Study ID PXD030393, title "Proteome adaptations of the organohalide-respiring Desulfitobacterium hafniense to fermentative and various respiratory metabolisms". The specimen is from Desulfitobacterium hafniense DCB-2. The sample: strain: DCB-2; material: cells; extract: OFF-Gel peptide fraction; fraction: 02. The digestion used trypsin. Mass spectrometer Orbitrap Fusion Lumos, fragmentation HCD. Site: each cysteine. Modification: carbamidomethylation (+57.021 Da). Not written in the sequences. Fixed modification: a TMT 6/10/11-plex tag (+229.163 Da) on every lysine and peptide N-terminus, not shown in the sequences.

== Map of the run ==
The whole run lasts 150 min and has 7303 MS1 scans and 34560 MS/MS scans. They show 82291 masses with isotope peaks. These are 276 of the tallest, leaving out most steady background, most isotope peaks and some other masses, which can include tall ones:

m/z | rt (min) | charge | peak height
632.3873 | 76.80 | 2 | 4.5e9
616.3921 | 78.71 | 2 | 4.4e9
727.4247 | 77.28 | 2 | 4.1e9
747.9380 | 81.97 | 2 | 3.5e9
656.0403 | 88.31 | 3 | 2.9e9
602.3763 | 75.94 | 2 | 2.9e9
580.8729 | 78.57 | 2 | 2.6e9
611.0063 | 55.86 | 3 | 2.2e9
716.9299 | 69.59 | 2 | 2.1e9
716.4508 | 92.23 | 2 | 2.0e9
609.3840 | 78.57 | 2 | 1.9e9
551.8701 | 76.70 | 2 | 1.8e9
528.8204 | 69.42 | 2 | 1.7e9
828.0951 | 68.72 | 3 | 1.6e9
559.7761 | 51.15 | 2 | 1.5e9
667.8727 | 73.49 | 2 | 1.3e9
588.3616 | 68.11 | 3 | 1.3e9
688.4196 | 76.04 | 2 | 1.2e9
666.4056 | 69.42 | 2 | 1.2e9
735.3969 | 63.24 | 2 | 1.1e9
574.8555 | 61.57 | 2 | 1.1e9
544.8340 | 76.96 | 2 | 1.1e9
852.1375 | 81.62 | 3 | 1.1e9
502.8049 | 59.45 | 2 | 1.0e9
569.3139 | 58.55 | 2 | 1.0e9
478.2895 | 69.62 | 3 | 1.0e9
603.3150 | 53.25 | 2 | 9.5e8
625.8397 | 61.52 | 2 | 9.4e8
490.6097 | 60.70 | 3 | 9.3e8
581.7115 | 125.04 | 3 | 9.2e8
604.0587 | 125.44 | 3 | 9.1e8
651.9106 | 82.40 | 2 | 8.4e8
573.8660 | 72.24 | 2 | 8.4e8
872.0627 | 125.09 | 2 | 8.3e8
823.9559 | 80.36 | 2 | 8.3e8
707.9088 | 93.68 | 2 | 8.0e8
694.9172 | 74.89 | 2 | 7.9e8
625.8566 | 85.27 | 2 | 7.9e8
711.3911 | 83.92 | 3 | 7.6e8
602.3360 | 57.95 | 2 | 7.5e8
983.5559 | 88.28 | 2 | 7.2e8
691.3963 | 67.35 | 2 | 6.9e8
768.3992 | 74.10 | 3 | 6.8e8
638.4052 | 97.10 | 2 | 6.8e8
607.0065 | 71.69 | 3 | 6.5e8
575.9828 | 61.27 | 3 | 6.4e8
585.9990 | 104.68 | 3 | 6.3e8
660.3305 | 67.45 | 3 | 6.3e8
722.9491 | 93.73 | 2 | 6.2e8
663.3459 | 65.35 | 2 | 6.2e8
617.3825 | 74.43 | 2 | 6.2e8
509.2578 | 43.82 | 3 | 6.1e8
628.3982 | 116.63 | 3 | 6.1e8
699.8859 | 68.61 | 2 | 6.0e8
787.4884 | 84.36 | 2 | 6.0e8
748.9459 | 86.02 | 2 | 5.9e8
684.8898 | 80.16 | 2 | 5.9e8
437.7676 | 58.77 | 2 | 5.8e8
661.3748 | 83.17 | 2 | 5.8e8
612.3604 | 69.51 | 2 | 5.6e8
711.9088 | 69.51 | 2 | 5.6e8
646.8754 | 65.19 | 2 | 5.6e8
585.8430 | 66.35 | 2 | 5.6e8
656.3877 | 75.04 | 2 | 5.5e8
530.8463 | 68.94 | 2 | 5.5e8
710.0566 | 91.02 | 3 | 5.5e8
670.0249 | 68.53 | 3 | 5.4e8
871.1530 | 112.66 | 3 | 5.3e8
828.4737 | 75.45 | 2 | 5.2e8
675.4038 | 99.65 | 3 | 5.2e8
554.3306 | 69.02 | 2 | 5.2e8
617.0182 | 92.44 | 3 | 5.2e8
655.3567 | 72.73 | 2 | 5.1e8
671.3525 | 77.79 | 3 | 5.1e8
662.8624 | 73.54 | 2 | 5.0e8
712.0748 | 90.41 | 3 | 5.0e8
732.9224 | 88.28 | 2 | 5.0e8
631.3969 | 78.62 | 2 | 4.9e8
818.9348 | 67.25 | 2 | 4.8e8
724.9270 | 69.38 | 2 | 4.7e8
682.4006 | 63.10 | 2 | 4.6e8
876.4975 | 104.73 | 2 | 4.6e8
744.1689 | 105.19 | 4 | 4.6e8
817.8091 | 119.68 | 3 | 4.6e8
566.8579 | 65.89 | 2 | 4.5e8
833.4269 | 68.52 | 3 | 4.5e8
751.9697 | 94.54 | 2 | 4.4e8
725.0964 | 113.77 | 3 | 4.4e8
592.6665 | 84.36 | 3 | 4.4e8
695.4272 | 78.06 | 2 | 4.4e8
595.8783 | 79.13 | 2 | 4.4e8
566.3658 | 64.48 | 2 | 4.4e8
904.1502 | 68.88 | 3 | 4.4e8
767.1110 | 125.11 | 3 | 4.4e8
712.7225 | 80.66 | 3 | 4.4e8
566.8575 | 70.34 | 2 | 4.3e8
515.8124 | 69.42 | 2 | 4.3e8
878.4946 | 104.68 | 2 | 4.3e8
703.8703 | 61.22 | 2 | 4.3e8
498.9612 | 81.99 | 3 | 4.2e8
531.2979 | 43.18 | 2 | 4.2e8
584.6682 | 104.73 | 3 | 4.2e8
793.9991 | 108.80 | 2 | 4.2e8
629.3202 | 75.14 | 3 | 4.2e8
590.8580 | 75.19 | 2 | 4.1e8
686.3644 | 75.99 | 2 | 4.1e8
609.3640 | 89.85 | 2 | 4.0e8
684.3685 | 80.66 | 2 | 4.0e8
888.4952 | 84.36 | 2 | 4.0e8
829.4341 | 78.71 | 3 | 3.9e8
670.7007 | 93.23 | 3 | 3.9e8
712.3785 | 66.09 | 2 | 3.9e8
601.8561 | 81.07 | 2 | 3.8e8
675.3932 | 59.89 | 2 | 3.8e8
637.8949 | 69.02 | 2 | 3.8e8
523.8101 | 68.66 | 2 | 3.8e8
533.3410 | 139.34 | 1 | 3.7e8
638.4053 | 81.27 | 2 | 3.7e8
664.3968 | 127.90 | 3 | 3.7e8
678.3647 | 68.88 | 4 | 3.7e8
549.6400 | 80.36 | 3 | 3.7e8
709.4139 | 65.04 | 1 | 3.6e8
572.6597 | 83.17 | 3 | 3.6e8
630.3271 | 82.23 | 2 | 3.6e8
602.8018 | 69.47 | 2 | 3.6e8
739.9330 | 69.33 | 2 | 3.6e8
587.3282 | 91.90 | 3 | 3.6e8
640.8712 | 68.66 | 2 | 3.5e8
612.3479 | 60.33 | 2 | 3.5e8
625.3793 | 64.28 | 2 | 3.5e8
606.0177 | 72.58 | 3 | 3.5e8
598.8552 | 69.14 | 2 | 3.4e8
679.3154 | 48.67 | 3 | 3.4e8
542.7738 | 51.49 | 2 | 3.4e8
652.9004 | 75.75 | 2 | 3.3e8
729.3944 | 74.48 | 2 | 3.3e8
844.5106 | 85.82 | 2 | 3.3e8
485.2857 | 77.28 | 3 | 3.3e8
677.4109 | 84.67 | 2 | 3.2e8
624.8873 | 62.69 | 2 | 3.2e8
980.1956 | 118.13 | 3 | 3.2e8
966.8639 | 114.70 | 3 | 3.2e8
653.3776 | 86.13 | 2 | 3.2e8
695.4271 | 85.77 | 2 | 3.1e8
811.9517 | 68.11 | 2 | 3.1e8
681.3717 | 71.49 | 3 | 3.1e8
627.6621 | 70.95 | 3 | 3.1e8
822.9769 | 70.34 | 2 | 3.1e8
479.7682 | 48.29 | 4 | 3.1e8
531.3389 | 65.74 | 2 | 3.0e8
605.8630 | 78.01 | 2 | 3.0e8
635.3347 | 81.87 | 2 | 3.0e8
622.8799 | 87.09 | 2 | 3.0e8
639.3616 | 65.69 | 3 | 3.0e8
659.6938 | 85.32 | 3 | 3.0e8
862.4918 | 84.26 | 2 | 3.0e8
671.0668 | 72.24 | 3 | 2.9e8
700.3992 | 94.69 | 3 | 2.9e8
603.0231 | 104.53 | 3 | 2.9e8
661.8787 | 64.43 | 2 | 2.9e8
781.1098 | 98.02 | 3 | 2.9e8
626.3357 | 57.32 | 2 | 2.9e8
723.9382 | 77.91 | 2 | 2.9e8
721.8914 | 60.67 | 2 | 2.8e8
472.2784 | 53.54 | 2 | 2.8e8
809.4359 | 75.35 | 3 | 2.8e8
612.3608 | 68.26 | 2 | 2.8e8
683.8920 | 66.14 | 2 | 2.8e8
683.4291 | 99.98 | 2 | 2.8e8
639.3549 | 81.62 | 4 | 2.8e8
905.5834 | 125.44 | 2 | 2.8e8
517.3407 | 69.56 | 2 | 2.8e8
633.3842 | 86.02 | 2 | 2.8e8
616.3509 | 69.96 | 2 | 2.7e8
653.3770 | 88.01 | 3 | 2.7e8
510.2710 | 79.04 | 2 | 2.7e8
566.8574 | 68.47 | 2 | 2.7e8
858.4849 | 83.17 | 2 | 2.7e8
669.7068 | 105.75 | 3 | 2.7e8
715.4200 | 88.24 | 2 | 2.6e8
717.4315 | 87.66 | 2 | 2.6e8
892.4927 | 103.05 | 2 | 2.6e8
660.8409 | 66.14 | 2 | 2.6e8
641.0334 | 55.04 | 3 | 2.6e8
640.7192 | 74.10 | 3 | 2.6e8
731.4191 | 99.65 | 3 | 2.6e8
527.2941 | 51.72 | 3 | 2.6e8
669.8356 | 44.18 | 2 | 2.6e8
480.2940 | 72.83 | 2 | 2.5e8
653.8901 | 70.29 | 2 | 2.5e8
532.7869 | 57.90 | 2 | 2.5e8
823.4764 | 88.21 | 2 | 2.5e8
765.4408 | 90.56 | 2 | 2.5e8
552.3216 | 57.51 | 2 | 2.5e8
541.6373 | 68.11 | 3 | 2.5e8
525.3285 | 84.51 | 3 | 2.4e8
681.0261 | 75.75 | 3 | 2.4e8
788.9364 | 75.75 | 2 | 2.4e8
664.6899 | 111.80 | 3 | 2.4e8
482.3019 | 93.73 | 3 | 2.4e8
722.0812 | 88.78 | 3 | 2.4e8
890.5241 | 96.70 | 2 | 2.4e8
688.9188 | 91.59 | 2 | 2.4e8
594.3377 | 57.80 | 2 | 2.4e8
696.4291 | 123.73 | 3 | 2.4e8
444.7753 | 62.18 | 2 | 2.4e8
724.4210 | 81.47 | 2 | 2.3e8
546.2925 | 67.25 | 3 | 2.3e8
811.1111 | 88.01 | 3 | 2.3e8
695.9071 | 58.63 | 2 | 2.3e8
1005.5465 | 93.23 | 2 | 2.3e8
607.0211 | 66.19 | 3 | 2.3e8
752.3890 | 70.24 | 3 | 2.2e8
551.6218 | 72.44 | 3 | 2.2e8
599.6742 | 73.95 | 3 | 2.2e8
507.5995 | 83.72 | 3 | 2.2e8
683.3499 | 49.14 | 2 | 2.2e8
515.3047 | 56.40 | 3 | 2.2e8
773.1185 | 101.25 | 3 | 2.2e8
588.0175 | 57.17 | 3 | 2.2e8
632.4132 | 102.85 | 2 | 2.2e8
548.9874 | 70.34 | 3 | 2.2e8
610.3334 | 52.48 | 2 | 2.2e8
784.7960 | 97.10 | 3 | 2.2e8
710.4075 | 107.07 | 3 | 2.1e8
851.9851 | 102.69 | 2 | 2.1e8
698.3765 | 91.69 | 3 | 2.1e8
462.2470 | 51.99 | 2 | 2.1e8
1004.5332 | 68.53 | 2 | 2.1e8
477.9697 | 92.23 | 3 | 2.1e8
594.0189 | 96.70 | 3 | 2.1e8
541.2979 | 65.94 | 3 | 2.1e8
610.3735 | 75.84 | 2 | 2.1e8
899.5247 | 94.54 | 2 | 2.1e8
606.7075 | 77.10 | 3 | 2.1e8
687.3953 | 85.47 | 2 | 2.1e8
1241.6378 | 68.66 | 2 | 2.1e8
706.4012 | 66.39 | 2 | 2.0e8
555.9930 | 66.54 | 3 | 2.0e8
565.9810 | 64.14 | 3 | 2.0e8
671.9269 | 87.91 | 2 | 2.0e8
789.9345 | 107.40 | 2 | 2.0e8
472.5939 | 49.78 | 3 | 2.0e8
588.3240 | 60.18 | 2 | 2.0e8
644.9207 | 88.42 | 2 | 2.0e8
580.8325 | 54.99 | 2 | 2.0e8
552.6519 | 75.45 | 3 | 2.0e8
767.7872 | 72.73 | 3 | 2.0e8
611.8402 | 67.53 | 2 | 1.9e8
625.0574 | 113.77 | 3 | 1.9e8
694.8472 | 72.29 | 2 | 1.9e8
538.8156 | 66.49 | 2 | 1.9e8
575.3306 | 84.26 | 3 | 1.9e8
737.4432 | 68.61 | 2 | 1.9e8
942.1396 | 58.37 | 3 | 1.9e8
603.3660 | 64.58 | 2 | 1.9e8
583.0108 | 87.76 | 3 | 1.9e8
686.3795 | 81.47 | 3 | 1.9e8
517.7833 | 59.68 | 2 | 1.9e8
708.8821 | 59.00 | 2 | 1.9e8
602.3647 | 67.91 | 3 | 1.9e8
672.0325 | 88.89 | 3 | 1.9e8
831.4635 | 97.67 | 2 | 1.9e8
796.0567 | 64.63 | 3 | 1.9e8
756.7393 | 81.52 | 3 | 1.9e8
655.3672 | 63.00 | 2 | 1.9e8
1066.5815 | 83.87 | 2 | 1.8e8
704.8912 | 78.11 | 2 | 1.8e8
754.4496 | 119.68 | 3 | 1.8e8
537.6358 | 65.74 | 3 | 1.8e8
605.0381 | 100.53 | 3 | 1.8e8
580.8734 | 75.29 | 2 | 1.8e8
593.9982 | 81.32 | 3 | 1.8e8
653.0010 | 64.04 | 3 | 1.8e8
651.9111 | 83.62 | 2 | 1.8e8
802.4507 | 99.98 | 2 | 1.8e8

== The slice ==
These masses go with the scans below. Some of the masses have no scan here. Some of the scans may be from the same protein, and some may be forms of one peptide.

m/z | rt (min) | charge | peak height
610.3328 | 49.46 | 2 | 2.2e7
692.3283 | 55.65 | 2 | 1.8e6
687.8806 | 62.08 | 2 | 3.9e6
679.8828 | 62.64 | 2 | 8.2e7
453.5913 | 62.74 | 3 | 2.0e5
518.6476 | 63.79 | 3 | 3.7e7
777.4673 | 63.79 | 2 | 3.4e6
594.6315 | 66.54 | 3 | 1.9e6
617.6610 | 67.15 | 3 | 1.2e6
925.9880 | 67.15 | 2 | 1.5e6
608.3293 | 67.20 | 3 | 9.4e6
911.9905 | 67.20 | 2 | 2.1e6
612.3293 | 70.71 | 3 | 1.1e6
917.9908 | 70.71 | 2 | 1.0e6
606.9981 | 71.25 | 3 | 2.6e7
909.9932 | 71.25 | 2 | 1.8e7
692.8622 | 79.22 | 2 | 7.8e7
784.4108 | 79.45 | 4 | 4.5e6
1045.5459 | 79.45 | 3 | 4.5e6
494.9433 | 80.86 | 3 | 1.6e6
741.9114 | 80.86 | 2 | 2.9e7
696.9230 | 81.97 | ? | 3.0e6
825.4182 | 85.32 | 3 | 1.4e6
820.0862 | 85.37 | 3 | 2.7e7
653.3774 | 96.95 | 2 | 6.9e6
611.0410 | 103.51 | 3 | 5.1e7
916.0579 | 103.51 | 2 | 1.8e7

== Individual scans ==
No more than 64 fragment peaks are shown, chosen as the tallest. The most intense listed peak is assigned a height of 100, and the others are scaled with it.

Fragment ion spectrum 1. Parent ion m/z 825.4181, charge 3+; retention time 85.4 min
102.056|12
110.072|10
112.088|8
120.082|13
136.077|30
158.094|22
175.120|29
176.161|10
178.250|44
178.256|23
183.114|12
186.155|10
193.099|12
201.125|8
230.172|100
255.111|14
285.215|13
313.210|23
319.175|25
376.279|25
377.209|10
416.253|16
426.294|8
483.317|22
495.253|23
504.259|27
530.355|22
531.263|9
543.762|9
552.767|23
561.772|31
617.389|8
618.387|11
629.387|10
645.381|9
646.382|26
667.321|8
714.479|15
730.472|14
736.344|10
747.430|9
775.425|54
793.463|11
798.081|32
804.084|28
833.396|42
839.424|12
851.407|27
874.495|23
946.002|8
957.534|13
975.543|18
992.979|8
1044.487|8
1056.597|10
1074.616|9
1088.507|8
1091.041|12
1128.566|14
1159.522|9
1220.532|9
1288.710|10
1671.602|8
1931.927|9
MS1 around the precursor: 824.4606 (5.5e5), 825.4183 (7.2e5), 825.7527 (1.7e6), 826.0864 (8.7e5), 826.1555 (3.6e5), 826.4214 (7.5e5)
Ranking: none found

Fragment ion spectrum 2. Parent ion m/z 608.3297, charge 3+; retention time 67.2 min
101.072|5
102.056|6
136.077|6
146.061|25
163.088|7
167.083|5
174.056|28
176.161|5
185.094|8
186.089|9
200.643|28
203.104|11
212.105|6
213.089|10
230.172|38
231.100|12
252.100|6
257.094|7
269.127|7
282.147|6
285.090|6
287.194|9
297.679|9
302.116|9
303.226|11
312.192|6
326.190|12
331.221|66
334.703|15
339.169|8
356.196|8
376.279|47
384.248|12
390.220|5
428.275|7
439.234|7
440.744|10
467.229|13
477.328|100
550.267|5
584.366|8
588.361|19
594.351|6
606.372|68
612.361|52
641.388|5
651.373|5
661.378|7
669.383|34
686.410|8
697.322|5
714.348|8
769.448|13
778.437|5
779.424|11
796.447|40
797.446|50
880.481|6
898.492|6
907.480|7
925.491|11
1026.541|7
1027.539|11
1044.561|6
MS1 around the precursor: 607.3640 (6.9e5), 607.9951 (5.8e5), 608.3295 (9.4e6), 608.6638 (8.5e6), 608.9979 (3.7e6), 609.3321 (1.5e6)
Ranking:
1. TPPSGQTEW[+3.9949]ETK: 0.90
From: Protein GrpE (grpE, B8FUN5)
Peak assignments:
477.328,y2
606.372,y3
331.221,b1
612.361,b4
797.446,b6
376.279,y1
796.447,y4
230.172,tag ion
669.383,b5
588.361,y3-H2O
467.229,int(PPSGQ)
769.448,a6
231.100,int(TE)
303.226,a1
203.104,int(TE-CO)
925.491,y5
1027.539,b8
213.089,int(TE-H2O)
186.089,int(GQ)
339.169,int(PPSG)
185.094,int(PS)
584.366,a4
1026.541,y6
907.480,y5-H2O
428.275,b2
898.492,b7
282.147,int(PPS)
102.056,imm E
594.351,b4-H2O
880.481,b7-H2O
167.083,int(PS-H2O)
651.373,b5-H2O
641.388,a5
778.437,y4-H2O
101.072,imm Q

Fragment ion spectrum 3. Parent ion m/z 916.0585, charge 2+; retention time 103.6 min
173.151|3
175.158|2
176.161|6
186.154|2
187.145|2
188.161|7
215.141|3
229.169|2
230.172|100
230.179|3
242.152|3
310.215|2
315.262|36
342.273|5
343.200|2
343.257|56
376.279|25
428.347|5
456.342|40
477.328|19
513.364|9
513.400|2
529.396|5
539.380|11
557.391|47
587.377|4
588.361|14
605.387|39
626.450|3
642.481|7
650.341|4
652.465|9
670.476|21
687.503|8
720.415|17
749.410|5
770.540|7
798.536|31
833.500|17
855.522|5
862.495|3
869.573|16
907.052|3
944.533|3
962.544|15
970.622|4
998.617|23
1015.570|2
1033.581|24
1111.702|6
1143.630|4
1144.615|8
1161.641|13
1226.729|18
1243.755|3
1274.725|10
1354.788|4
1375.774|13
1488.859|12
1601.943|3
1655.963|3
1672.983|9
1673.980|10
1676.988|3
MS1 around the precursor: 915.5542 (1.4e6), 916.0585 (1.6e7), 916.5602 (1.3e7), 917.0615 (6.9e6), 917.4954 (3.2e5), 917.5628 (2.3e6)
Ranking:
1. ILTLQAELDQTK: 0.99
From: Protein GrpE (grpE, B8FUN5)
Peak assignments:
230.172,tag ion
343.257,b1
557.391,b3
456.342,b2
605.387,y3
315.262,a1
798.536,b5
376.279,y1
1033.581,y7
998.617,b7
670.476,b4
477.328,y2
1226.729,b9
720.415,y4
833.500,y5
869.573,b6
962.544,y6
588.361,y3-NH3
1375.774,y10
1161.641,y8
1488.859,y11
539.380,b3-H2O
1274.725,y9
652.465,b4-H2O
1144.615,y8-NH3
770.540,a5
642.481,a4
1111.702,b8
428.347,a2
529.396,a3
587.377,y3-H2O
1354.788,b10
970.622,a7
1143.630,y8-H2O
944.533,y6-H2O
907.052,prec-H2O++
242.152,int(LQ)
215.141,int(LT)
343.200,int(TLQ)
187.145,int(LT-CO)
1015.570,y7-H2O
Probable co-eluting peptide: AGYEVIIPPGLDK (2+, m/z 915.55): b4 650.341, b5 749.410, y6 855.522, b6 862.495

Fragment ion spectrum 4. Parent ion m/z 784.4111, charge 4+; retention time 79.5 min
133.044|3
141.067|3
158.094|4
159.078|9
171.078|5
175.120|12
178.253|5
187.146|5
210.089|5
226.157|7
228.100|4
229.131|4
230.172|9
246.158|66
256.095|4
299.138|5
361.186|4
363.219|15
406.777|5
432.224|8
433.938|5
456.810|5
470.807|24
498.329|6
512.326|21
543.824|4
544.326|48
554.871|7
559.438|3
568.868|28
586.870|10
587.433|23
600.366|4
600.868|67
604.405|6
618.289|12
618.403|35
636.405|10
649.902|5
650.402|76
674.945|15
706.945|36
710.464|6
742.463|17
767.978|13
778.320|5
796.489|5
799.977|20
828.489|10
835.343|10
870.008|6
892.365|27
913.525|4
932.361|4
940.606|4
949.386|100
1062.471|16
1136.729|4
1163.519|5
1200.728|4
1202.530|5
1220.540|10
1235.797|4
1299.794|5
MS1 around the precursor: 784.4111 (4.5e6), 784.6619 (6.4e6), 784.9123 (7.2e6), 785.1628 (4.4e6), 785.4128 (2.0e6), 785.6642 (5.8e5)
Ranking:
1. KPGAQM[+15.9949]LVLADGTSAGTIGGGCGEADAR: 0.99
From: Xanthine dehydrogenase (Dhaf_3138, B8G0A0)
Peak assignments:
949.386,y10
650.402,b8++
600.868,b7++
246.158,y2
544.326,b6++
706.945,b9++
892.365,y9
470.807,b5++
587.433,b1
799.977,b11++
742.463,b10++
1062.471,y11
175.120,y1
618.289,y6
828.489,b12++
1220.540,y13
835.343,y8
159.078,int(GT)
230.172,tag ion
432.224,y4
870.008,b13-H2O++
1299.794,b8
1202.530,y13-H2O
406.777,b4++
778.320,y7
1163.519,y12
940.606,b5
361.186,y3
229.131,y2-NH3
932.361,y10-NH3
158.094,y1-NH3
1235.797,b8-CH4SO
1136.729,b7-CH4SO
913.525,b14-H2O++
1200.728,b7
559.438,a1
141.067,int(GT-H2O)
133.044,imm C(cam)

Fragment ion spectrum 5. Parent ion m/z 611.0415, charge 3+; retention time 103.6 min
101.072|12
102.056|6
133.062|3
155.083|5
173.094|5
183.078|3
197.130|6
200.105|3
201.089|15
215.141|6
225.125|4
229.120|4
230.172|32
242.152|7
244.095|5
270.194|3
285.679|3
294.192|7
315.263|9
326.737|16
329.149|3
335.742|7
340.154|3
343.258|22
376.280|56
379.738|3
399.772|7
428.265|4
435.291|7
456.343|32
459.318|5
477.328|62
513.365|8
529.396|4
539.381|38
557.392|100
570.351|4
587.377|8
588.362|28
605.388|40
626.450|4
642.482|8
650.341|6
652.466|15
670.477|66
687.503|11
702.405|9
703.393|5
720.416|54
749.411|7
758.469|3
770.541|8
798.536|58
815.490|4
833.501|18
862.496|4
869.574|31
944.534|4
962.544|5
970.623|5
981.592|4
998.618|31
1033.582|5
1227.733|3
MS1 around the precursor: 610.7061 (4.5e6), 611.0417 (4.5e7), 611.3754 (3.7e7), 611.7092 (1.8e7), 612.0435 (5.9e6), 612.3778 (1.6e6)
The same neutral mass as scan 3, in a different charge state and at about the same time. The peaks in common include that scan's b7, y1, y2, y3, y4, y5, y6 and y7.
Ranking:
1. ILTLQAELDQTK: 0.99
From: Protein GrpE (grpE, B8FUN5)
Peak assignments:
557.392,b3
670.477,b4
477.328,y2
798.536,b5
376.280,y1
720.416,y4
605.388,y3
539.381,b3-H2O
456.343,b2
230.172,tag ion
998.618,b7
869.574,b6
588.362,y3-NH3
343.258,b1
833.501,y5
201.089,int(AE)
652.466,b4-H2O
101.072,imm Q
315.263,a1
702.405,y4-H2O
587.377,y3-H2O
770.541,a5
642.482,a4
242.152,int(LQ)
294.192,y3-H2O++
102.056,imm E
215.141,int(LT)
197.130,int(LT-H2O)
173.094,int(AE-CO)
962.544,y6
459.318,y2-H2O
703.393,y4-NH3
244.095,int(DQ)
1033.582,y7
970.623,a7
815.490,y5-H2O
529.396,a3
981.592,b7-NH3
229.120,int(LD)
944.534,y6-H2O
183.078,int(AE-H2O)
200.105,int(QA)
329.149,int(QAE)

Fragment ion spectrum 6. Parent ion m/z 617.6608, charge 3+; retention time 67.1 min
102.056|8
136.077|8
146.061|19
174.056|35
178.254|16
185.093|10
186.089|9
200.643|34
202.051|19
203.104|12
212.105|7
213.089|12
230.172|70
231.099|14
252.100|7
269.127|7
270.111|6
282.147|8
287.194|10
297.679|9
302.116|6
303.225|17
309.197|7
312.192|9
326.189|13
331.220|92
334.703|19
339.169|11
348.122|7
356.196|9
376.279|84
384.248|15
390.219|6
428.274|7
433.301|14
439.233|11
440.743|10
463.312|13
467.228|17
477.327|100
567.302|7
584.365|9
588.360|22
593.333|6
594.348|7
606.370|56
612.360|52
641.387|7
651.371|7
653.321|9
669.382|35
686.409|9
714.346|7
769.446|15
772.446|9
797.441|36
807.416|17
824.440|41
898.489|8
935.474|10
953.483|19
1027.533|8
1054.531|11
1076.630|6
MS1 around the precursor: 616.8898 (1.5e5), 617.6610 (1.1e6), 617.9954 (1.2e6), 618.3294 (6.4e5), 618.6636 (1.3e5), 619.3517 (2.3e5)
Compared with scan 2, this peptide measures about 27.99 Da heavier. Recurring here: scan 2's b4, b5, b6, b7, b8, y1, y2 and y3. Shifted by that mass: that scan's y4 to 824.440, y5 to 953.483, y6 to 1054.531.
Ranking:
1. TPPSGQTEW[+31.9898]ETK: 0.90
From: Protein GrpE (grpE, B8FUN5)
Peak assignments:
477.327,y2
331.220,b1
376.279,y1
230.172,tag ion
606.370,y3
612.360,b4
824.440,y4
797.441,b6
669.382,b5
588.360,y3-H2O
953.483,y5
807.416,y4-NH3
467.228,int(PPSGQ)
303.225,a1
769.446,a6
231.099,int(TE)
203.104,int(TE-CO)
213.089,int(TE-H2O)
1054.531,y6
339.169,int(PPSG)
185.093,int(PS)
935.474,y5-H2O
584.365,a4
186.089,int(GQ)
1027.533,b8
102.056,imm E
898.489,b7
282.147,int(PPS)
428.274,b2
641.387,a5
348.122,int(EW[+31.9898])
594.348,b4-H2O
651.371,b5-H2O

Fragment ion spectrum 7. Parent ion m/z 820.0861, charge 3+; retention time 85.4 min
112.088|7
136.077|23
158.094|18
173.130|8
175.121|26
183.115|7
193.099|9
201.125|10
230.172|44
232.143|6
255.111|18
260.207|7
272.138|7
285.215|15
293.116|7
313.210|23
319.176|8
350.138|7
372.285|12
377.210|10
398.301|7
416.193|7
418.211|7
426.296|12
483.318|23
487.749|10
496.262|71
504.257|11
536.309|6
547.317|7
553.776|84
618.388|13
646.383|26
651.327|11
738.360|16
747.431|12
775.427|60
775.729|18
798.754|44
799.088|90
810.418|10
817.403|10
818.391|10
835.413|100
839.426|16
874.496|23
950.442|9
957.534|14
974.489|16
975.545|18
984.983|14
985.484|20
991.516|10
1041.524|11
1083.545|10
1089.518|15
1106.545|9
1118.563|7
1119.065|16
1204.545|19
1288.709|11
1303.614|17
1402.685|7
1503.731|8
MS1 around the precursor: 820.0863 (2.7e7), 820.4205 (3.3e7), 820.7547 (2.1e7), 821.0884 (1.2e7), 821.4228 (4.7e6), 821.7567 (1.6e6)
Ranking:
1. M[+15.9949]LGYEVTVVDDRPSFANSGR: 0.99
From: Xanthine dehydrogenase (Dhaf_3138, B8G0A0)
Peak assignments:
835.413,y8
799.088,prec-CH4SO+++ iso1
553.776,y10++
496.262,y9++
775.427,b5-CH4SO
798.754,prec-CH4SO+++
230.172,tag ion
646.383,b4-CH4SO
175.121,y1
483.318,b3-CH4SO
136.077,imm Y
874.496,b6-CH4SO
985.484,y18++ iso1
1204.545,y11-NH3
975.545,b7-CH4SO
158.094,y1-NH3
1303.614,y12-NH3
738.360,y7
839.426,b5
974.489,y9-NH3
1089.518,y10-NH3
984.983,y18++
426.296,b2-CH4SO
504.257,y5
1288.709,b10-CH4SO
651.327,y6
1041.524,y19++
377.210,b1
487.749,y9-NH3++
201.125,int(VT)
810.418,y15++
818.391,y8-NH3
817.403,y8-H2O
991.516,y9
1106.545,y10
1503.731,y14-NH3
173.130,int(VT-CO)
319.176,y3
272.138,int(DR)
416.193,y4-NH3
418.211,y8++
112.088,imm R-NH3
547.317,b3
1402.685,y13-NH3
183.115,int(VT-H2O)
293.116,int(YE)
350.138,int(GYE)
232.143,y2

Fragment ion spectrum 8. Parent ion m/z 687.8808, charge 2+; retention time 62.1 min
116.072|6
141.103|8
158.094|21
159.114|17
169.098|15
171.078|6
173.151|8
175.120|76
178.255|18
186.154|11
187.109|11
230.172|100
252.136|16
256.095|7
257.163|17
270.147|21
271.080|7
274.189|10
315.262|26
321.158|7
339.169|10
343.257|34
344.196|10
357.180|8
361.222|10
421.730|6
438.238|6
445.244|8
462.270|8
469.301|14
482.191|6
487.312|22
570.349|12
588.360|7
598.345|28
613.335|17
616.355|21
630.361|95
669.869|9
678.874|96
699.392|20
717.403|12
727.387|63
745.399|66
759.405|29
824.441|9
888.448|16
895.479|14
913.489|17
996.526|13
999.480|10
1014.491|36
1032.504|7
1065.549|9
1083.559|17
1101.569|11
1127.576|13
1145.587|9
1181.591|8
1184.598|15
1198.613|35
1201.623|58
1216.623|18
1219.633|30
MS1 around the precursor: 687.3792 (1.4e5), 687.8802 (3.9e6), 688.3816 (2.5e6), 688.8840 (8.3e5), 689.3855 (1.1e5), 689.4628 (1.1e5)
Ranking: not identified

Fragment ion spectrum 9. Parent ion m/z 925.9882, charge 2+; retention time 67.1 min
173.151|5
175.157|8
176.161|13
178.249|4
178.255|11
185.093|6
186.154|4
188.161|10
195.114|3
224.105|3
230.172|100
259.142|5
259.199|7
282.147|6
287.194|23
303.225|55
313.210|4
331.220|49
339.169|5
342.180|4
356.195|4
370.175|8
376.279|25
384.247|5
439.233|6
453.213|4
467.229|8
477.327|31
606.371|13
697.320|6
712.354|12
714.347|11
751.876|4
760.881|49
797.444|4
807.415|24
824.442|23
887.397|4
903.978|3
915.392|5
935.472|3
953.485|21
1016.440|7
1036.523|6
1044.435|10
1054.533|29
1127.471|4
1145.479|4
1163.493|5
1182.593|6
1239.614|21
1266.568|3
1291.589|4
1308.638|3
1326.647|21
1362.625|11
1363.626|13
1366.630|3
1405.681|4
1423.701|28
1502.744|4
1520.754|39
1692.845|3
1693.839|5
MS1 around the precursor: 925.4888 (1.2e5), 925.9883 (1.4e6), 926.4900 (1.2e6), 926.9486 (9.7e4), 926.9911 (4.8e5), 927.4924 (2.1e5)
The same neutral mass as scan 6, at another charge and at about the same time. The peaks in common include that scan's b1, b6, y1, y2, y3, y4, y5 and y6.
Ranking:
1. TPPSGQTEW[+31.9898]ETK: 0.90
From: Protein GrpE (grpE, B8FUN5)
Peak assignments:
230.172,tag ion
303.225,a1
331.220,b1
760.881,y11++
1520.754,y11
477.327,y2
1054.533,y6
1423.701,y10
376.279,y1
807.415,y4-NH3
824.442,y4
953.485,y5
1326.647,y9
1239.614,y8
606.371,y3
712.354,y10++
370.175,int(PSGQ)
467.229,int(PPSGQ)
185.093,int(PS)
1182.593,y7
282.147,int(PPS)
1036.523,y6-H2O
339.169,int(PPSG)
751.876,y11-H2O++
1405.681,y10-H2O
1502.744,y11-H2O
797.444,b6
195.114,int(PP)
1308.638,y9-H2O
935.472,y5-H2O

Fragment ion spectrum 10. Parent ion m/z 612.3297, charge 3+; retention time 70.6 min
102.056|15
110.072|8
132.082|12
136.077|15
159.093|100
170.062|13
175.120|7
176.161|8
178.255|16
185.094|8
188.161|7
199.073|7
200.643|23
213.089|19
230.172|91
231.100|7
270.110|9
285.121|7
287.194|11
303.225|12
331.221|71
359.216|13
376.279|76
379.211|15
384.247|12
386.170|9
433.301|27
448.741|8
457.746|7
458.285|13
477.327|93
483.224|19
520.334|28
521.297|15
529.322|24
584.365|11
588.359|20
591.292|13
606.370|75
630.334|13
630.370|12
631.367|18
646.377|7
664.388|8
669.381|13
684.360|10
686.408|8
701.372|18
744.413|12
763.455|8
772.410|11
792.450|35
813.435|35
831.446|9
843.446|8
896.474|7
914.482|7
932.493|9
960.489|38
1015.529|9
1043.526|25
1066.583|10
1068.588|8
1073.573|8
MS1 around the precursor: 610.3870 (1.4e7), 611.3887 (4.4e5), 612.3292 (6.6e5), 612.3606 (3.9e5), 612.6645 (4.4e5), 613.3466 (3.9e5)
Ranking:
1. TPP[+15.9949]SGQTEWETK: 0.25
2. TP[+15.9949]PSGQTEWETK: 0.25
Too few site-determining ions to place the modification firmly.
From: Protein GrpE (grpE, B8FUN5), if the peptide is right
Peak assignments for the first candidate:
159.093,imm W
477.327,y2
230.172,tag ion
376.279,y1
606.370,y3
331.221,b1
792.450,y4
813.435,b6
1043.526,b8
588.359,y3-H2O
213.089,int(TE-H2O)
483.224,int(PP[+15.9949]SGQ)
102.056,imm E
303.225,a1
1015.529,a8
386.170,int(P[+15.9949]SGQ)
231.100,int(TE)
914.482,b7
896.474,b7-H2O

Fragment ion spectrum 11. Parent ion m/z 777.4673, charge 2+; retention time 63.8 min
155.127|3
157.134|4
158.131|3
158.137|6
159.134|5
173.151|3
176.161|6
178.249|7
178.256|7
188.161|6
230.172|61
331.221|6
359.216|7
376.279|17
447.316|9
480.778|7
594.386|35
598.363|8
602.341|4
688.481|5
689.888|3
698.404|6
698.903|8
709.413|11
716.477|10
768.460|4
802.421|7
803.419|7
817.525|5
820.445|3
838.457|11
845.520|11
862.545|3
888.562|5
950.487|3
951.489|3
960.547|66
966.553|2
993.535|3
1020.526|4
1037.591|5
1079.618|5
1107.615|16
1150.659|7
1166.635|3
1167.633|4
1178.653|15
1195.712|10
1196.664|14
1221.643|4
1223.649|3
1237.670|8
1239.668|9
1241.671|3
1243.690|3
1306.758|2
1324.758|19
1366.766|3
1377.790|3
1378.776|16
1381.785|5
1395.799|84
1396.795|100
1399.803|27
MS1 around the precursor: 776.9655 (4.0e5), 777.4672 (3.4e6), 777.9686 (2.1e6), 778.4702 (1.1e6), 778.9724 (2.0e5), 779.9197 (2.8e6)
Ranking:
1. EKEDFAK: 0.99
From: Protein GrpE (grpE, B8FUN5)
Peak assignments:
960.547,b4
230.172,tag ion
594.386,y3
376.279,y1
1107.615,b5
1178.653,b6
709.413,y4
845.520,b3
838.457,y5
1195.712,y6
716.477,b2
447.316,y2
598.363,y6++
359.216,b1
1150.659,a6
480.778,b4++
331.221,a1
688.481,a2
1079.618,a5
817.525,a3
768.460,prec-H2O++
602.341,int(KED)
820.445,y5-H2O

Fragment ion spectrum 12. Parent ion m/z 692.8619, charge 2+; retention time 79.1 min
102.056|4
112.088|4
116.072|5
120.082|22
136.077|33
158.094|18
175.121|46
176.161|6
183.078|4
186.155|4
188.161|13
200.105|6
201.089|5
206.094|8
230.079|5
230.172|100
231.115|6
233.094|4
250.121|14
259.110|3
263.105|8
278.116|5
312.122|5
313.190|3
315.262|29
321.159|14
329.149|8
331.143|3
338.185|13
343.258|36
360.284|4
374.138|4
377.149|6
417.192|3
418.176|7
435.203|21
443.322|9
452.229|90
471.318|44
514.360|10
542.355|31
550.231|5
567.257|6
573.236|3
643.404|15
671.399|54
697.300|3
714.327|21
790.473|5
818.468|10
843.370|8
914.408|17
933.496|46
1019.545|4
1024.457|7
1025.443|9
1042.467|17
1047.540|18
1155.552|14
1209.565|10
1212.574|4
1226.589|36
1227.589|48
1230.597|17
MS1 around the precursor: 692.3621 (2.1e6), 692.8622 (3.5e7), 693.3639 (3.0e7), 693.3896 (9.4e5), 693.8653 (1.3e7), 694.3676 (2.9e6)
Ranking:
1. LQAEFDNYR: 0.99
From: Protein GrpE (grpE, B8FUN5)
Peak assignments:
230.172,tag ion
452.229,y3
671.399,b4
175.121,y1
933.496,b6
471.318,b2
343.258,b1
136.077,imm Y
542.355,b3
315.262,a1
120.082,imm F
714.327,y5
435.203,y3-NH3
1047.540,b7
158.094,y1-NH3
914.408,y7
1042.467,y8
643.404,a4
250.121,int(NY-CO)
321.159,y2-NH3
338.185,y2
514.360,a3
818.468,b5
1025.443,y8-NH3
443.322,a2
263.105,int(FD)
329.149,int(QAE)
843.370,y6
1024.457,y8-H2O
567.257,y4
200.105,int(QA)
377.149,int(FDN)
790.473,a5
550.231,y4-NH3
278.116,int(NY)
230.079,int(DN)
201.089,int(AE)
112.088,imm R-NH3
1019.545,a7
183.078,int(AE-H2O)
102.056,imm E
697.300,y5-NH3

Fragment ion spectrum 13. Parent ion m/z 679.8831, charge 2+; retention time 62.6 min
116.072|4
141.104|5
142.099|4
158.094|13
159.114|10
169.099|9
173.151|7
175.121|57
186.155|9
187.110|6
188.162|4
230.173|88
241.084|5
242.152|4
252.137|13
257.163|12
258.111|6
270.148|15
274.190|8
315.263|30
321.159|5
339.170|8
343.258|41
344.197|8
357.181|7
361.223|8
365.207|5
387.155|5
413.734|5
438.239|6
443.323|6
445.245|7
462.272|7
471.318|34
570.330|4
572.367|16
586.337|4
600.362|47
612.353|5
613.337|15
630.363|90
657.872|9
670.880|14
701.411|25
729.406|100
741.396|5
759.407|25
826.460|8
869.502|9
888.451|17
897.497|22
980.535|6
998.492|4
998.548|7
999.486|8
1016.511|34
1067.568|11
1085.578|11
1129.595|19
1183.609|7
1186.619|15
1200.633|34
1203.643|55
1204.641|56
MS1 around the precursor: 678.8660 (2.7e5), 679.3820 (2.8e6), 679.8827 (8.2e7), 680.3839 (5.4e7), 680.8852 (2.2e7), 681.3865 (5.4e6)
Ranking:
1. LQEEPATSVR: 0.99
From: Xanthine dehydrogenase (Dhaf_3138, B8G0A0)
Peak assignments:
729.406,b4
630.363,y6
230.173,tag ion
175.121,y1
600.362,b3
343.258,b1
471.318,b2
1016.511,y9
315.263,a1
701.411,a4
759.407,y7
897.497,b6
888.451,y8
572.367,a3
613.337,y6-NH3
270.148,int(PAT)
670.880,prec-H2O++
252.137,int(PAT-H2O)
158.094,y1-NH3
257.163,y2-NH3
1067.568,b8-H2O
1085.578,b8
159.114,int(SV-CO)
869.502,a6
169.099,int(PA)
999.486,y9-NH3
274.190,y2
361.223,y3
826.460,b5
344.197,y3-NH3
998.548,b7
445.245,y4-NH3
462.272,y4
357.181,int(PATS)
980.535,b7-H2O
443.323,a2
187.110,int(SV)
258.111,int(QE)
387.155,int(QEE)
741.396,y7-H2O
612.353,y6-H2O
141.104,int(PA-CO)
998.492,y9-H2O

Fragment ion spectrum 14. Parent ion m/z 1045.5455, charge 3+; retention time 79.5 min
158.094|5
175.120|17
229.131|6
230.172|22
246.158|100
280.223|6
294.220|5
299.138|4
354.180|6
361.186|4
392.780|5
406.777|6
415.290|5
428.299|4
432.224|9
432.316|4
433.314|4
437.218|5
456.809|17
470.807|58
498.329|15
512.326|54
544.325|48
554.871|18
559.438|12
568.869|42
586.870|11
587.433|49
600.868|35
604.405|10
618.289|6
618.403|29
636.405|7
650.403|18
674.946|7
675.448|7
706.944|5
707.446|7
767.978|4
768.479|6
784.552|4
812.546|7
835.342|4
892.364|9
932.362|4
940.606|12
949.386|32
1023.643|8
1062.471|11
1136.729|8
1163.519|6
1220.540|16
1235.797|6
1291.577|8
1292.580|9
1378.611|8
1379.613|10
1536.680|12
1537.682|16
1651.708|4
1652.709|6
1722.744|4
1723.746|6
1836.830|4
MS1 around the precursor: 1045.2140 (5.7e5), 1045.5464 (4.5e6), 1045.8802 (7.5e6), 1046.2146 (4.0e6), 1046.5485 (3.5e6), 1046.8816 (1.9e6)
Same neutral mass as scan 4, in a different charge state and at about the same time. Shared peaks include that scan's y4, y6, y8, y9, y10, y11, y12 and y13.
Ranking:
1. KPGAQM[+15.9949]LVLADGTSAGTIGGGCGEADAR: 0.99
From: Xanthine dehydrogenase (Dhaf_3138, B8G0A0)
Peak assignments:
246.158,y2
470.807,b5++
587.433,b1
544.325,b6++
600.868,b7++
949.386,y10
230.172,tag ion
650.403,b8++
175.120,y1
1537.682,y17 iso1
1220.540,y13
940.606,b5
559.438,a1
1536.680,y17
1062.471,y11
1379.613,y15 iso1
892.364,y9
1292.580,y14 iso1
432.224,y4
1023.643,b6-CH4SO
1291.577,y14
1378.611,y15
1136.729,b7-CH4SO
812.546,b4
707.446,b9++ iso1
1652.709,y18 iso1
406.777,b4++
229.131,y2-NH3
1723.746,y19 iso1
354.180,int(PGAQ)
618.289,y6
1163.519,y12
1235.797,b8-CH4SO
158.094,y1-NH3
294.220,b1++
706.944,b9++
784.552,a4
835.342,y8
361.186,y3
932.362,y10-NH3
1722.744,y19
1651.708,y18

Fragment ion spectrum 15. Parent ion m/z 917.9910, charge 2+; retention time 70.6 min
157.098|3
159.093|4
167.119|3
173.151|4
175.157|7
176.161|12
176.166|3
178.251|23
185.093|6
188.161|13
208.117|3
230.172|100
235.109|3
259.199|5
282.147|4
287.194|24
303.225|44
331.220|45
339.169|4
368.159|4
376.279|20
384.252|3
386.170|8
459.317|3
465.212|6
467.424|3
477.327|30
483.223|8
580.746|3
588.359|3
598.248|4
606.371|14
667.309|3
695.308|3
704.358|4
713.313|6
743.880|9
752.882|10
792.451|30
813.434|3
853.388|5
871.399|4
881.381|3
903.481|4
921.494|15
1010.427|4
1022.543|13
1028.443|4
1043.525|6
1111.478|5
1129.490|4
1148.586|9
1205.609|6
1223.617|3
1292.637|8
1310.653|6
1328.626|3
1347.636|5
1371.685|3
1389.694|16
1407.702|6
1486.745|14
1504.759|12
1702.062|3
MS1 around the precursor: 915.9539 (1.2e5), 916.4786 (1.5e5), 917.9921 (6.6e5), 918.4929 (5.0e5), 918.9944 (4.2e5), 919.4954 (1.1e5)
Ranking: none found

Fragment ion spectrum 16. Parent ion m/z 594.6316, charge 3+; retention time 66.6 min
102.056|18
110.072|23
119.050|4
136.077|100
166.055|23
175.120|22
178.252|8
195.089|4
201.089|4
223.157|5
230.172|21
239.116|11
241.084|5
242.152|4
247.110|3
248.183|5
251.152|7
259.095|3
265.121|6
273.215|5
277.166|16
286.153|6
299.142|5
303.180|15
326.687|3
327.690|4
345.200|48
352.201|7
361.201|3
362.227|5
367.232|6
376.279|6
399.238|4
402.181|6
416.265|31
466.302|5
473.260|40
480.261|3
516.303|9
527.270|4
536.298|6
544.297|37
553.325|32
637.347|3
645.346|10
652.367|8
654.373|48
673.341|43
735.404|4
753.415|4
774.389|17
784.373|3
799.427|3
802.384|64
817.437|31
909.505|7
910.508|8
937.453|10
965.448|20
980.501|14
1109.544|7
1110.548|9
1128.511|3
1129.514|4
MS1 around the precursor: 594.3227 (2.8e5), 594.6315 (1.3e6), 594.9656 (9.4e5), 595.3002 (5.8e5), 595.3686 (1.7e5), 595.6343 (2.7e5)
Ranking:
1. N[+0.9840]QAEEYYTHLQR: 0.98
From: Protein GrpE (grpE, B8FUN5)
Peak assignments:
136.077,imm Y
802.384,b5
345.200,b1
654.373,y5
673.341,b4
473.260,b2
544.297,b3
553.325,y4
817.437,y6
416.265,y3
110.072,imm H
175.120,y1
230.172,tag ion
965.448,b6
102.056,imm E
774.389,a5
277.166,y4++
303.180,y2
980.501,y7
239.116,int(TH)
937.453,a6
645.346,a4
1110.548,y8 iso1
516.303,a3
352.201,int(THL)
251.152,int(HL)
1109.544,y8
402.181,int(YTH)
265.121,int(YT)
536.298,y4-NH3
286.153,y2-NH3
223.157,int(HL-CO)
241.084,int(EE-H2O)
242.152,int(LQ)
201.089,int(AE)
527.270,b3-NH3
327.690,y5++
399.238,y3-NH3
1129.514,b7 iso1
637.347,y5-NH3
480.261,int(THLQ)
259.095,int(EE)
1128.511,b7
784.373,b5-H2O
799.427,y6-H2O
247.110,int(YT-H2O)

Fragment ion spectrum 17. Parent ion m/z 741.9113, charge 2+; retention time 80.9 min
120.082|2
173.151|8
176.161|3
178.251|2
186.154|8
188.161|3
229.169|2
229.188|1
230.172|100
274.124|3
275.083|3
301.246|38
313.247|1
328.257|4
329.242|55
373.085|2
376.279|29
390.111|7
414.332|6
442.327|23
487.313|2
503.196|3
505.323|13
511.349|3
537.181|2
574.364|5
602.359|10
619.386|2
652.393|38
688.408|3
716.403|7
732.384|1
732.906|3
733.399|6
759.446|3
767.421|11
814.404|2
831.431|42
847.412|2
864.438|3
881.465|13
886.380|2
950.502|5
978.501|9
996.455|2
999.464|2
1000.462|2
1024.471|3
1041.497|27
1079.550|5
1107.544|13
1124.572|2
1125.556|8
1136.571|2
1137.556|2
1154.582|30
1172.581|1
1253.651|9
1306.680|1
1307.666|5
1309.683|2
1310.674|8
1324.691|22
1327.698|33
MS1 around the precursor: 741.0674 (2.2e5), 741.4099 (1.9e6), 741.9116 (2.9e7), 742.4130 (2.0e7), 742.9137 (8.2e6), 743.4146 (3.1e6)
Ranking:
1. VICNDFEK: 0.99
From: Xanthine dehydrogenase (Dhaf_3138, B8G0A0)
Peak assignments:
230.172,tag ion
329.242,b1
831.431,b5
301.246,a1
652.393,y3
1154.582,y7
376.279,y1
1041.497,y6
442.327,b2
881.465,y5
505.323,y2
1107.544,b7
767.421,y4
602.359,b3
978.501,b6
390.111,int(CND)
716.403,b4
733.399,prec-NH3++
414.332,a2
1079.550,a7
950.502,a6
574.364,a3
503.196,int(ICND)
274.124,int(IC)
864.438,y5-NH3
688.408,a4
1024.471,y6-NH3
732.906,prec-H2O++
275.083,int(CN)
1137.556,y7-NH3
487.313,y2-H2O
537.181,int(CNDF)
120.082,imm F
1136.571,y7-H2O
814.404,b5-NH3

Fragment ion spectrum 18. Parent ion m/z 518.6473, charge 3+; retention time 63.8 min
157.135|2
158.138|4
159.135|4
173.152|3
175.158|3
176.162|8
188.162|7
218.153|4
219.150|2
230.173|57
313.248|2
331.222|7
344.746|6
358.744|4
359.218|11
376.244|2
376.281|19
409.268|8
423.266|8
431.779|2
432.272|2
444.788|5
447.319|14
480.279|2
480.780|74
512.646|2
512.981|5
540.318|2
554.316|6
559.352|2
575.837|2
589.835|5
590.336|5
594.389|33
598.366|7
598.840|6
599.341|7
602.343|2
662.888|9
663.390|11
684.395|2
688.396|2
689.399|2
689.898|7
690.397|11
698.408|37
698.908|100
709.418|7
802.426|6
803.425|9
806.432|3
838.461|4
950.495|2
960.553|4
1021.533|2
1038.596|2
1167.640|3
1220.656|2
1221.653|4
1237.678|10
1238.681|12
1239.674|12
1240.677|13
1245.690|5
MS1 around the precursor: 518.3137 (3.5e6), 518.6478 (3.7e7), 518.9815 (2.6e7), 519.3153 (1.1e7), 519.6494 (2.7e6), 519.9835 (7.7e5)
The same neutral mass as scan 11, at another charge and at about the same time. Shared peaks include scan 11's b4, b4++, y1, y2, y3, y4, y5 and y6++.
Ranking:
1. EKEDFAK: 0.99
From: Protein GrpE (grpE, B8FUN5)
Peak assignments:
480.780,b4++
230.173,tag ion
594.389,y3
376.281,y1
447.319,y2
359.218,b1
423.266,b3++
598.366,y6++
331.222,a1
709.418,y4
554.316,b5++
590.336,b6++ iso1
589.835,b6++
960.553,b4
838.461,y5
358.744,b2++
512.646,prec-H2O+++
602.343,int(KED)

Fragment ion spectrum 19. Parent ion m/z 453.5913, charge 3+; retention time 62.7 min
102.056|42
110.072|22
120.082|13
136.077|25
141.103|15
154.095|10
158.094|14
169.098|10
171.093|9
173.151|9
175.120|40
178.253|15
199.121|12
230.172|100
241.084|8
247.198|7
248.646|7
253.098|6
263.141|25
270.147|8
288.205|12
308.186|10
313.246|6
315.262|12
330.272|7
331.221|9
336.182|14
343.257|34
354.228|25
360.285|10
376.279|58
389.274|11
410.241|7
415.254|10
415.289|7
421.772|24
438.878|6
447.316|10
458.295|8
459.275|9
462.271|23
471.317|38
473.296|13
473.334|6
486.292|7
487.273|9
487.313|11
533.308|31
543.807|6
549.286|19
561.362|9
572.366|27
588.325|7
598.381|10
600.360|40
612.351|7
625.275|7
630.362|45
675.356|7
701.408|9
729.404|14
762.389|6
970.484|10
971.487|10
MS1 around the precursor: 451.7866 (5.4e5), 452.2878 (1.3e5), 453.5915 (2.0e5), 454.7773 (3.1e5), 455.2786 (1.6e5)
Same neutral mass as scan 13, in a different charge state and at about the same time. The peaks in common include scan 13's b1, b2, b3, b4, y1, y4 and y6.
Ranking:
1. LQEEPATSVR: 0.99
From: Xanthine dehydrogenase (Dhaf_3138, B8G0A0)
Peak assignments:
230.172,tag ion
630.362,y6
102.056,imm E
600.360,b3
175.120,y1
471.317,b2
343.257,b1
533.308,y5
572.366,a3
462.271,y4
158.094,y1-NH3
729.404,b4
315.262,a1
701.408,a4
270.147,int(PAT)
612.351,y6-H2O

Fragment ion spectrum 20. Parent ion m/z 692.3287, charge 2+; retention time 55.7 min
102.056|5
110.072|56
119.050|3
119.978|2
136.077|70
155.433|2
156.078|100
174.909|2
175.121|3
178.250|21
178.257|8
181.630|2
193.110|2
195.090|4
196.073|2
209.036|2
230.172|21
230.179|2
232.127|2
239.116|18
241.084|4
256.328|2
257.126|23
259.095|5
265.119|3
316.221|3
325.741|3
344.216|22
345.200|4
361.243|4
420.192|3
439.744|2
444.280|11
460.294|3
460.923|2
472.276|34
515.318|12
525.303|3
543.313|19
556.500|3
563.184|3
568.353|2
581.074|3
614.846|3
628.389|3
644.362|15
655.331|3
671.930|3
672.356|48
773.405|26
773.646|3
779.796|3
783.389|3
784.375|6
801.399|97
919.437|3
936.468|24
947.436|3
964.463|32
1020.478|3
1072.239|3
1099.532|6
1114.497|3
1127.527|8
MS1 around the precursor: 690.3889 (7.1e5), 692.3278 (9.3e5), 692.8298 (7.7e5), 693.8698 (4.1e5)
Ranking:
1. NQAEEYYTH: 0.99
From: Protein GrpE (grpE, B8FUN5)
Peak assignments:
156.078,y1
801.399,b5
136.077,imm Y
110.072,imm H
672.356,b4
472.276,b2
964.463,b6
773.405,a5
936.468,a6
257.126,y2
344.216,b1
230.172,tag ion
543.313,b3
239.116,y2-H2O
644.362,a4
515.318,a3
444.280,a2
1127.527,b7
1099.532,a7
784.375,b5-NH3
102.056,imm E
259.095,int(EE)
241.084,int(EE-H2O)
420.192,y3
525.303,b3-H2O
947.436,b6-NH3
316.221,a1
655.331,b4-NH3
783.389,b5-H2O
265.119,int(YT)

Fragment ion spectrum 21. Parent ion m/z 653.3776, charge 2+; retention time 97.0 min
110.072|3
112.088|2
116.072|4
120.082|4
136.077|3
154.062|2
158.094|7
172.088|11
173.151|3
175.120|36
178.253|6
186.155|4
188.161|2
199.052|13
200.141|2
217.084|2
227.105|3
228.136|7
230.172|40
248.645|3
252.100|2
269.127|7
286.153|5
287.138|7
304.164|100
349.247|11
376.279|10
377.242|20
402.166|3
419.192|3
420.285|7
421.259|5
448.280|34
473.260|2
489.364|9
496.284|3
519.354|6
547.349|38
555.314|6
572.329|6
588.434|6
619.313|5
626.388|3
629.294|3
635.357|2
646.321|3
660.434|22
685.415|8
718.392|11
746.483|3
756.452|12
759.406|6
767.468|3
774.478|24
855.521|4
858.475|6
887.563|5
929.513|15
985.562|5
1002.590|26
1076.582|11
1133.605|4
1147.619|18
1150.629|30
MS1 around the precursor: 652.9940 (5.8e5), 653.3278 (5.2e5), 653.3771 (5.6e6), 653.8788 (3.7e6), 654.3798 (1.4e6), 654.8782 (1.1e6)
Ranking:
1. FAVLNLDER: 0.99
From: Xanthine dehydrogenase (Dhaf_3138, B8G0A0)
Peak assignments:
304.164,y2
230.172,tag ion
547.349,b3
175.120,y1
448.280,b2
1002.590,b7
774.478,b5
660.434,b4
377.242,b1
929.513,y8
349.247,a1
228.136,int(LN)
287.138,y2-NH3
158.094,y1-NH3
420.285,a2
519.354,a3
759.406,y6
858.475,y7
887.563,b6
985.562,b7-NH3
286.153,y2-H2O
120.082,imm F
746.483,a5
402.166,y3-NH3
646.321,y5
629.294,y5-NH3
419.192,y3
200.141,int(LN-CO)
112.088,imm R-NH3

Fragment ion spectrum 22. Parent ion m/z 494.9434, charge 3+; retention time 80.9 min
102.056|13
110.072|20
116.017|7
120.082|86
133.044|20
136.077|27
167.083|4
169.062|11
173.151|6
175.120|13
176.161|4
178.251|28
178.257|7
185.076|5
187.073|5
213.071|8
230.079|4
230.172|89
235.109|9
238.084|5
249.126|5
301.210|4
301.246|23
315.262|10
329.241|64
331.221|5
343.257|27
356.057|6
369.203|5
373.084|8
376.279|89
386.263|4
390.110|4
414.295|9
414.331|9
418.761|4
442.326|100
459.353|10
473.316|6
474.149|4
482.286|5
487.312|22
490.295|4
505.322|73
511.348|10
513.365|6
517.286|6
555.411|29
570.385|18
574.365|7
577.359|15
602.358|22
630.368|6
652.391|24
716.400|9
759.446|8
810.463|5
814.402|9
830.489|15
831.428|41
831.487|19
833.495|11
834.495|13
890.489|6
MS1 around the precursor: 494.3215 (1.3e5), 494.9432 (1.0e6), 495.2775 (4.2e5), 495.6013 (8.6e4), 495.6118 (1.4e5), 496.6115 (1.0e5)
The same neutral mass as scan 17, in a different charge state and at about the same time. Shared peaks include scan 17's b1, b2, b3, b4, b5, y1, y2 and y3.
Ranking:
1. VICNDFEK: 0.99
From: Xanthine dehydrogenase (Dhaf_3138, B8G0A0)
Peak assignments:
442.326,b2
230.172,tag ion
376.279,y1
120.082,imm F
505.322,y2
329.241,b1
831.428,b5
652.391,y3
301.246,a1
487.312,y2-H2O
602.358,b3
133.044,imm C(cam)
102.056,imm E
814.402,b5-NH3
414.331,a2
716.400,b4
574.365,a3
390.110,int(CND)
230.079,int(ND)

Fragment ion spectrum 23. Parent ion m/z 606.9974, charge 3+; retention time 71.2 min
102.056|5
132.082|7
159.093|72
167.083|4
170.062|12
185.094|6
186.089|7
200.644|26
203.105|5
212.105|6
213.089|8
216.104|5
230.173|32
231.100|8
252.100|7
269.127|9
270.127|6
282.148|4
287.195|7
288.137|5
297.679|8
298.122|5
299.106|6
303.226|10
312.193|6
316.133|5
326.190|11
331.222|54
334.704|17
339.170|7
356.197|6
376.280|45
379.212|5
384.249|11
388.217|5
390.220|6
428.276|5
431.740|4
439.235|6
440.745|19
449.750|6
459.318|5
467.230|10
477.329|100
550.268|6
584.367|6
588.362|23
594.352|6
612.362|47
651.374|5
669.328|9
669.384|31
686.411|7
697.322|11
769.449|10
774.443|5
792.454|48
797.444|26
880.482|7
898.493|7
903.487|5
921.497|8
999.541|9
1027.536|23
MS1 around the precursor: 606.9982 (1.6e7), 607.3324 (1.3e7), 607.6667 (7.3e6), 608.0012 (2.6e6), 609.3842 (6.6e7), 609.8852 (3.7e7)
Compared with scan 2, the neutral mass is about 4.00 Da lighter. Shared peaks include that scan's b2, b4, b5, b6, b7, b8, y1 and y2. Shifted by that mass: scan 2's y4 to 792.454, y5 to 921.497.
Ranking:
1. TPPSGQTEWETK: 0.99
From: Protein GrpE (grpE, B8FUN5)
Peak assignments:
477.329,y2
159.093,imm W
331.222,b1
792.454,y4
612.362,b4
376.280,y1
230.173,tag ion
669.384,b5
797.444,b6
588.362,y3-H2O
1027.536,b8
467.230,int(PPSGQ)
769.449,a6
303.226,a1
999.541,a8
213.089,int(TE-H2O)
921.497,y5
231.100,int(TE)
898.493,b7
186.089,int(GQ)
880.482,b7-H2O
339.170,int(PPSG)
584.367,a4
185.094,int(PS)
594.352,b4-H2O
203.105,int(TE-CO)
774.443,y4-H2O
459.318,y2-H2O
316.133,int(EW)
428.276,b2
102.056,imm E
903.487,y5-H2O
388.217,y4-NH3++
288.137,int(EW-CO)
651.374,b5-H2O
298.122,int(EW-H2O)
282.148,int(PPS)
167.083,int(PS-H2O)

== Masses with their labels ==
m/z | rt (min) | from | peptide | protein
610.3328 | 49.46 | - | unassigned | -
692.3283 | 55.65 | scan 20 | NQAEEYYTH | grpE
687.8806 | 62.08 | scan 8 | unassigned | -
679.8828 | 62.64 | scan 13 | LQEEPATSVR | Xanthine dehydrogenase (B8G0A0)
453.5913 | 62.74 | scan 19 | LQEEPATSVR | Xanthine dehydrogenase (B8G0A0)
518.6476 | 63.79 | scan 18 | EKEDFAK | grpE
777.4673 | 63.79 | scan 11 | EKEDFAK | grpE
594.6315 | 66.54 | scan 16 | N[+0.9840]QAEEYYTHLQR | grpE
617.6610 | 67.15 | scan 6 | TPPSGQTEW[+31.9898]ETK | grpE
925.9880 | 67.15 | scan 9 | TPPSGQTEW[+31.9898]ETK | grpE
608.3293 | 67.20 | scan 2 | TPPSGQTEW[+3.9949]ETK | grpE
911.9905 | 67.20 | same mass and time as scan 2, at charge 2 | TPPSGQTEW[+3.9949]ETK | grpE
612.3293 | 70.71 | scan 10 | TPP[+15.9949]SGQTEWETK (only a guess) | grpE, if the peptide is right
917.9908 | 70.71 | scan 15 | unassigned | -
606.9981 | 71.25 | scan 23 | TPPSGQTEWETK | grpE
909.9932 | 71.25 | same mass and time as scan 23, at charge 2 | TPPSGQTEWETK | grpE
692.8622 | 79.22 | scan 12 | LQAEFDNYR | grpE
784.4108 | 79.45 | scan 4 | KPGAQM[+15.9949]LVLADGTSAGTIGGGCGEADAR | Xanthine dehydrogenase (B8G0A0)
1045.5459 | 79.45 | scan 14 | KPGAQM[+15.9949]LVLADGTSAGTIGGGCGEADAR | Xanthine dehydrogenase (B8G0A0)
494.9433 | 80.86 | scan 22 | VICNDFEK | Xanthine dehydrogenase (B8G0A0)
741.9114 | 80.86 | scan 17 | VICNDFEK | Xanthine dehydrogenase (B8G0A0)
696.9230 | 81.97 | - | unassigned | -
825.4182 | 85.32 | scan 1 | unassigned | -
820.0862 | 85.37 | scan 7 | M[+15.9949]LGYEVTVVDDRPSFANSGR | Xanthine dehydrogenase (B8G0A0)
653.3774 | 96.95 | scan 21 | FAVLNLDER | Xanthine dehydrogenase (B8G0A0)
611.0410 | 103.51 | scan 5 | ILTLQAELDQTK | grpE
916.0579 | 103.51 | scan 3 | ILTLQAELDQTK | grpE

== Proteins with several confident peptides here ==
- Scans 2, 3, 5, 6, 9, 11, 12, 16, 18, 20 and 23: 6 peptides of Protein GrpE (grpE, B8FUN5). These scans cover residues 8-19, 61-93 and 99-105 of its 213 residues. Scan 10 may belong here too.
- Scans 4, 7, 13, 14, 17, 19, 21 and 22: 5 peptides of Xanthine dehydrogenase (Dhaf_3138, B8G0A0). These scans cover residues 34-61, 179-187, 230-249, 256-263 and 379-388 of its 398 residues.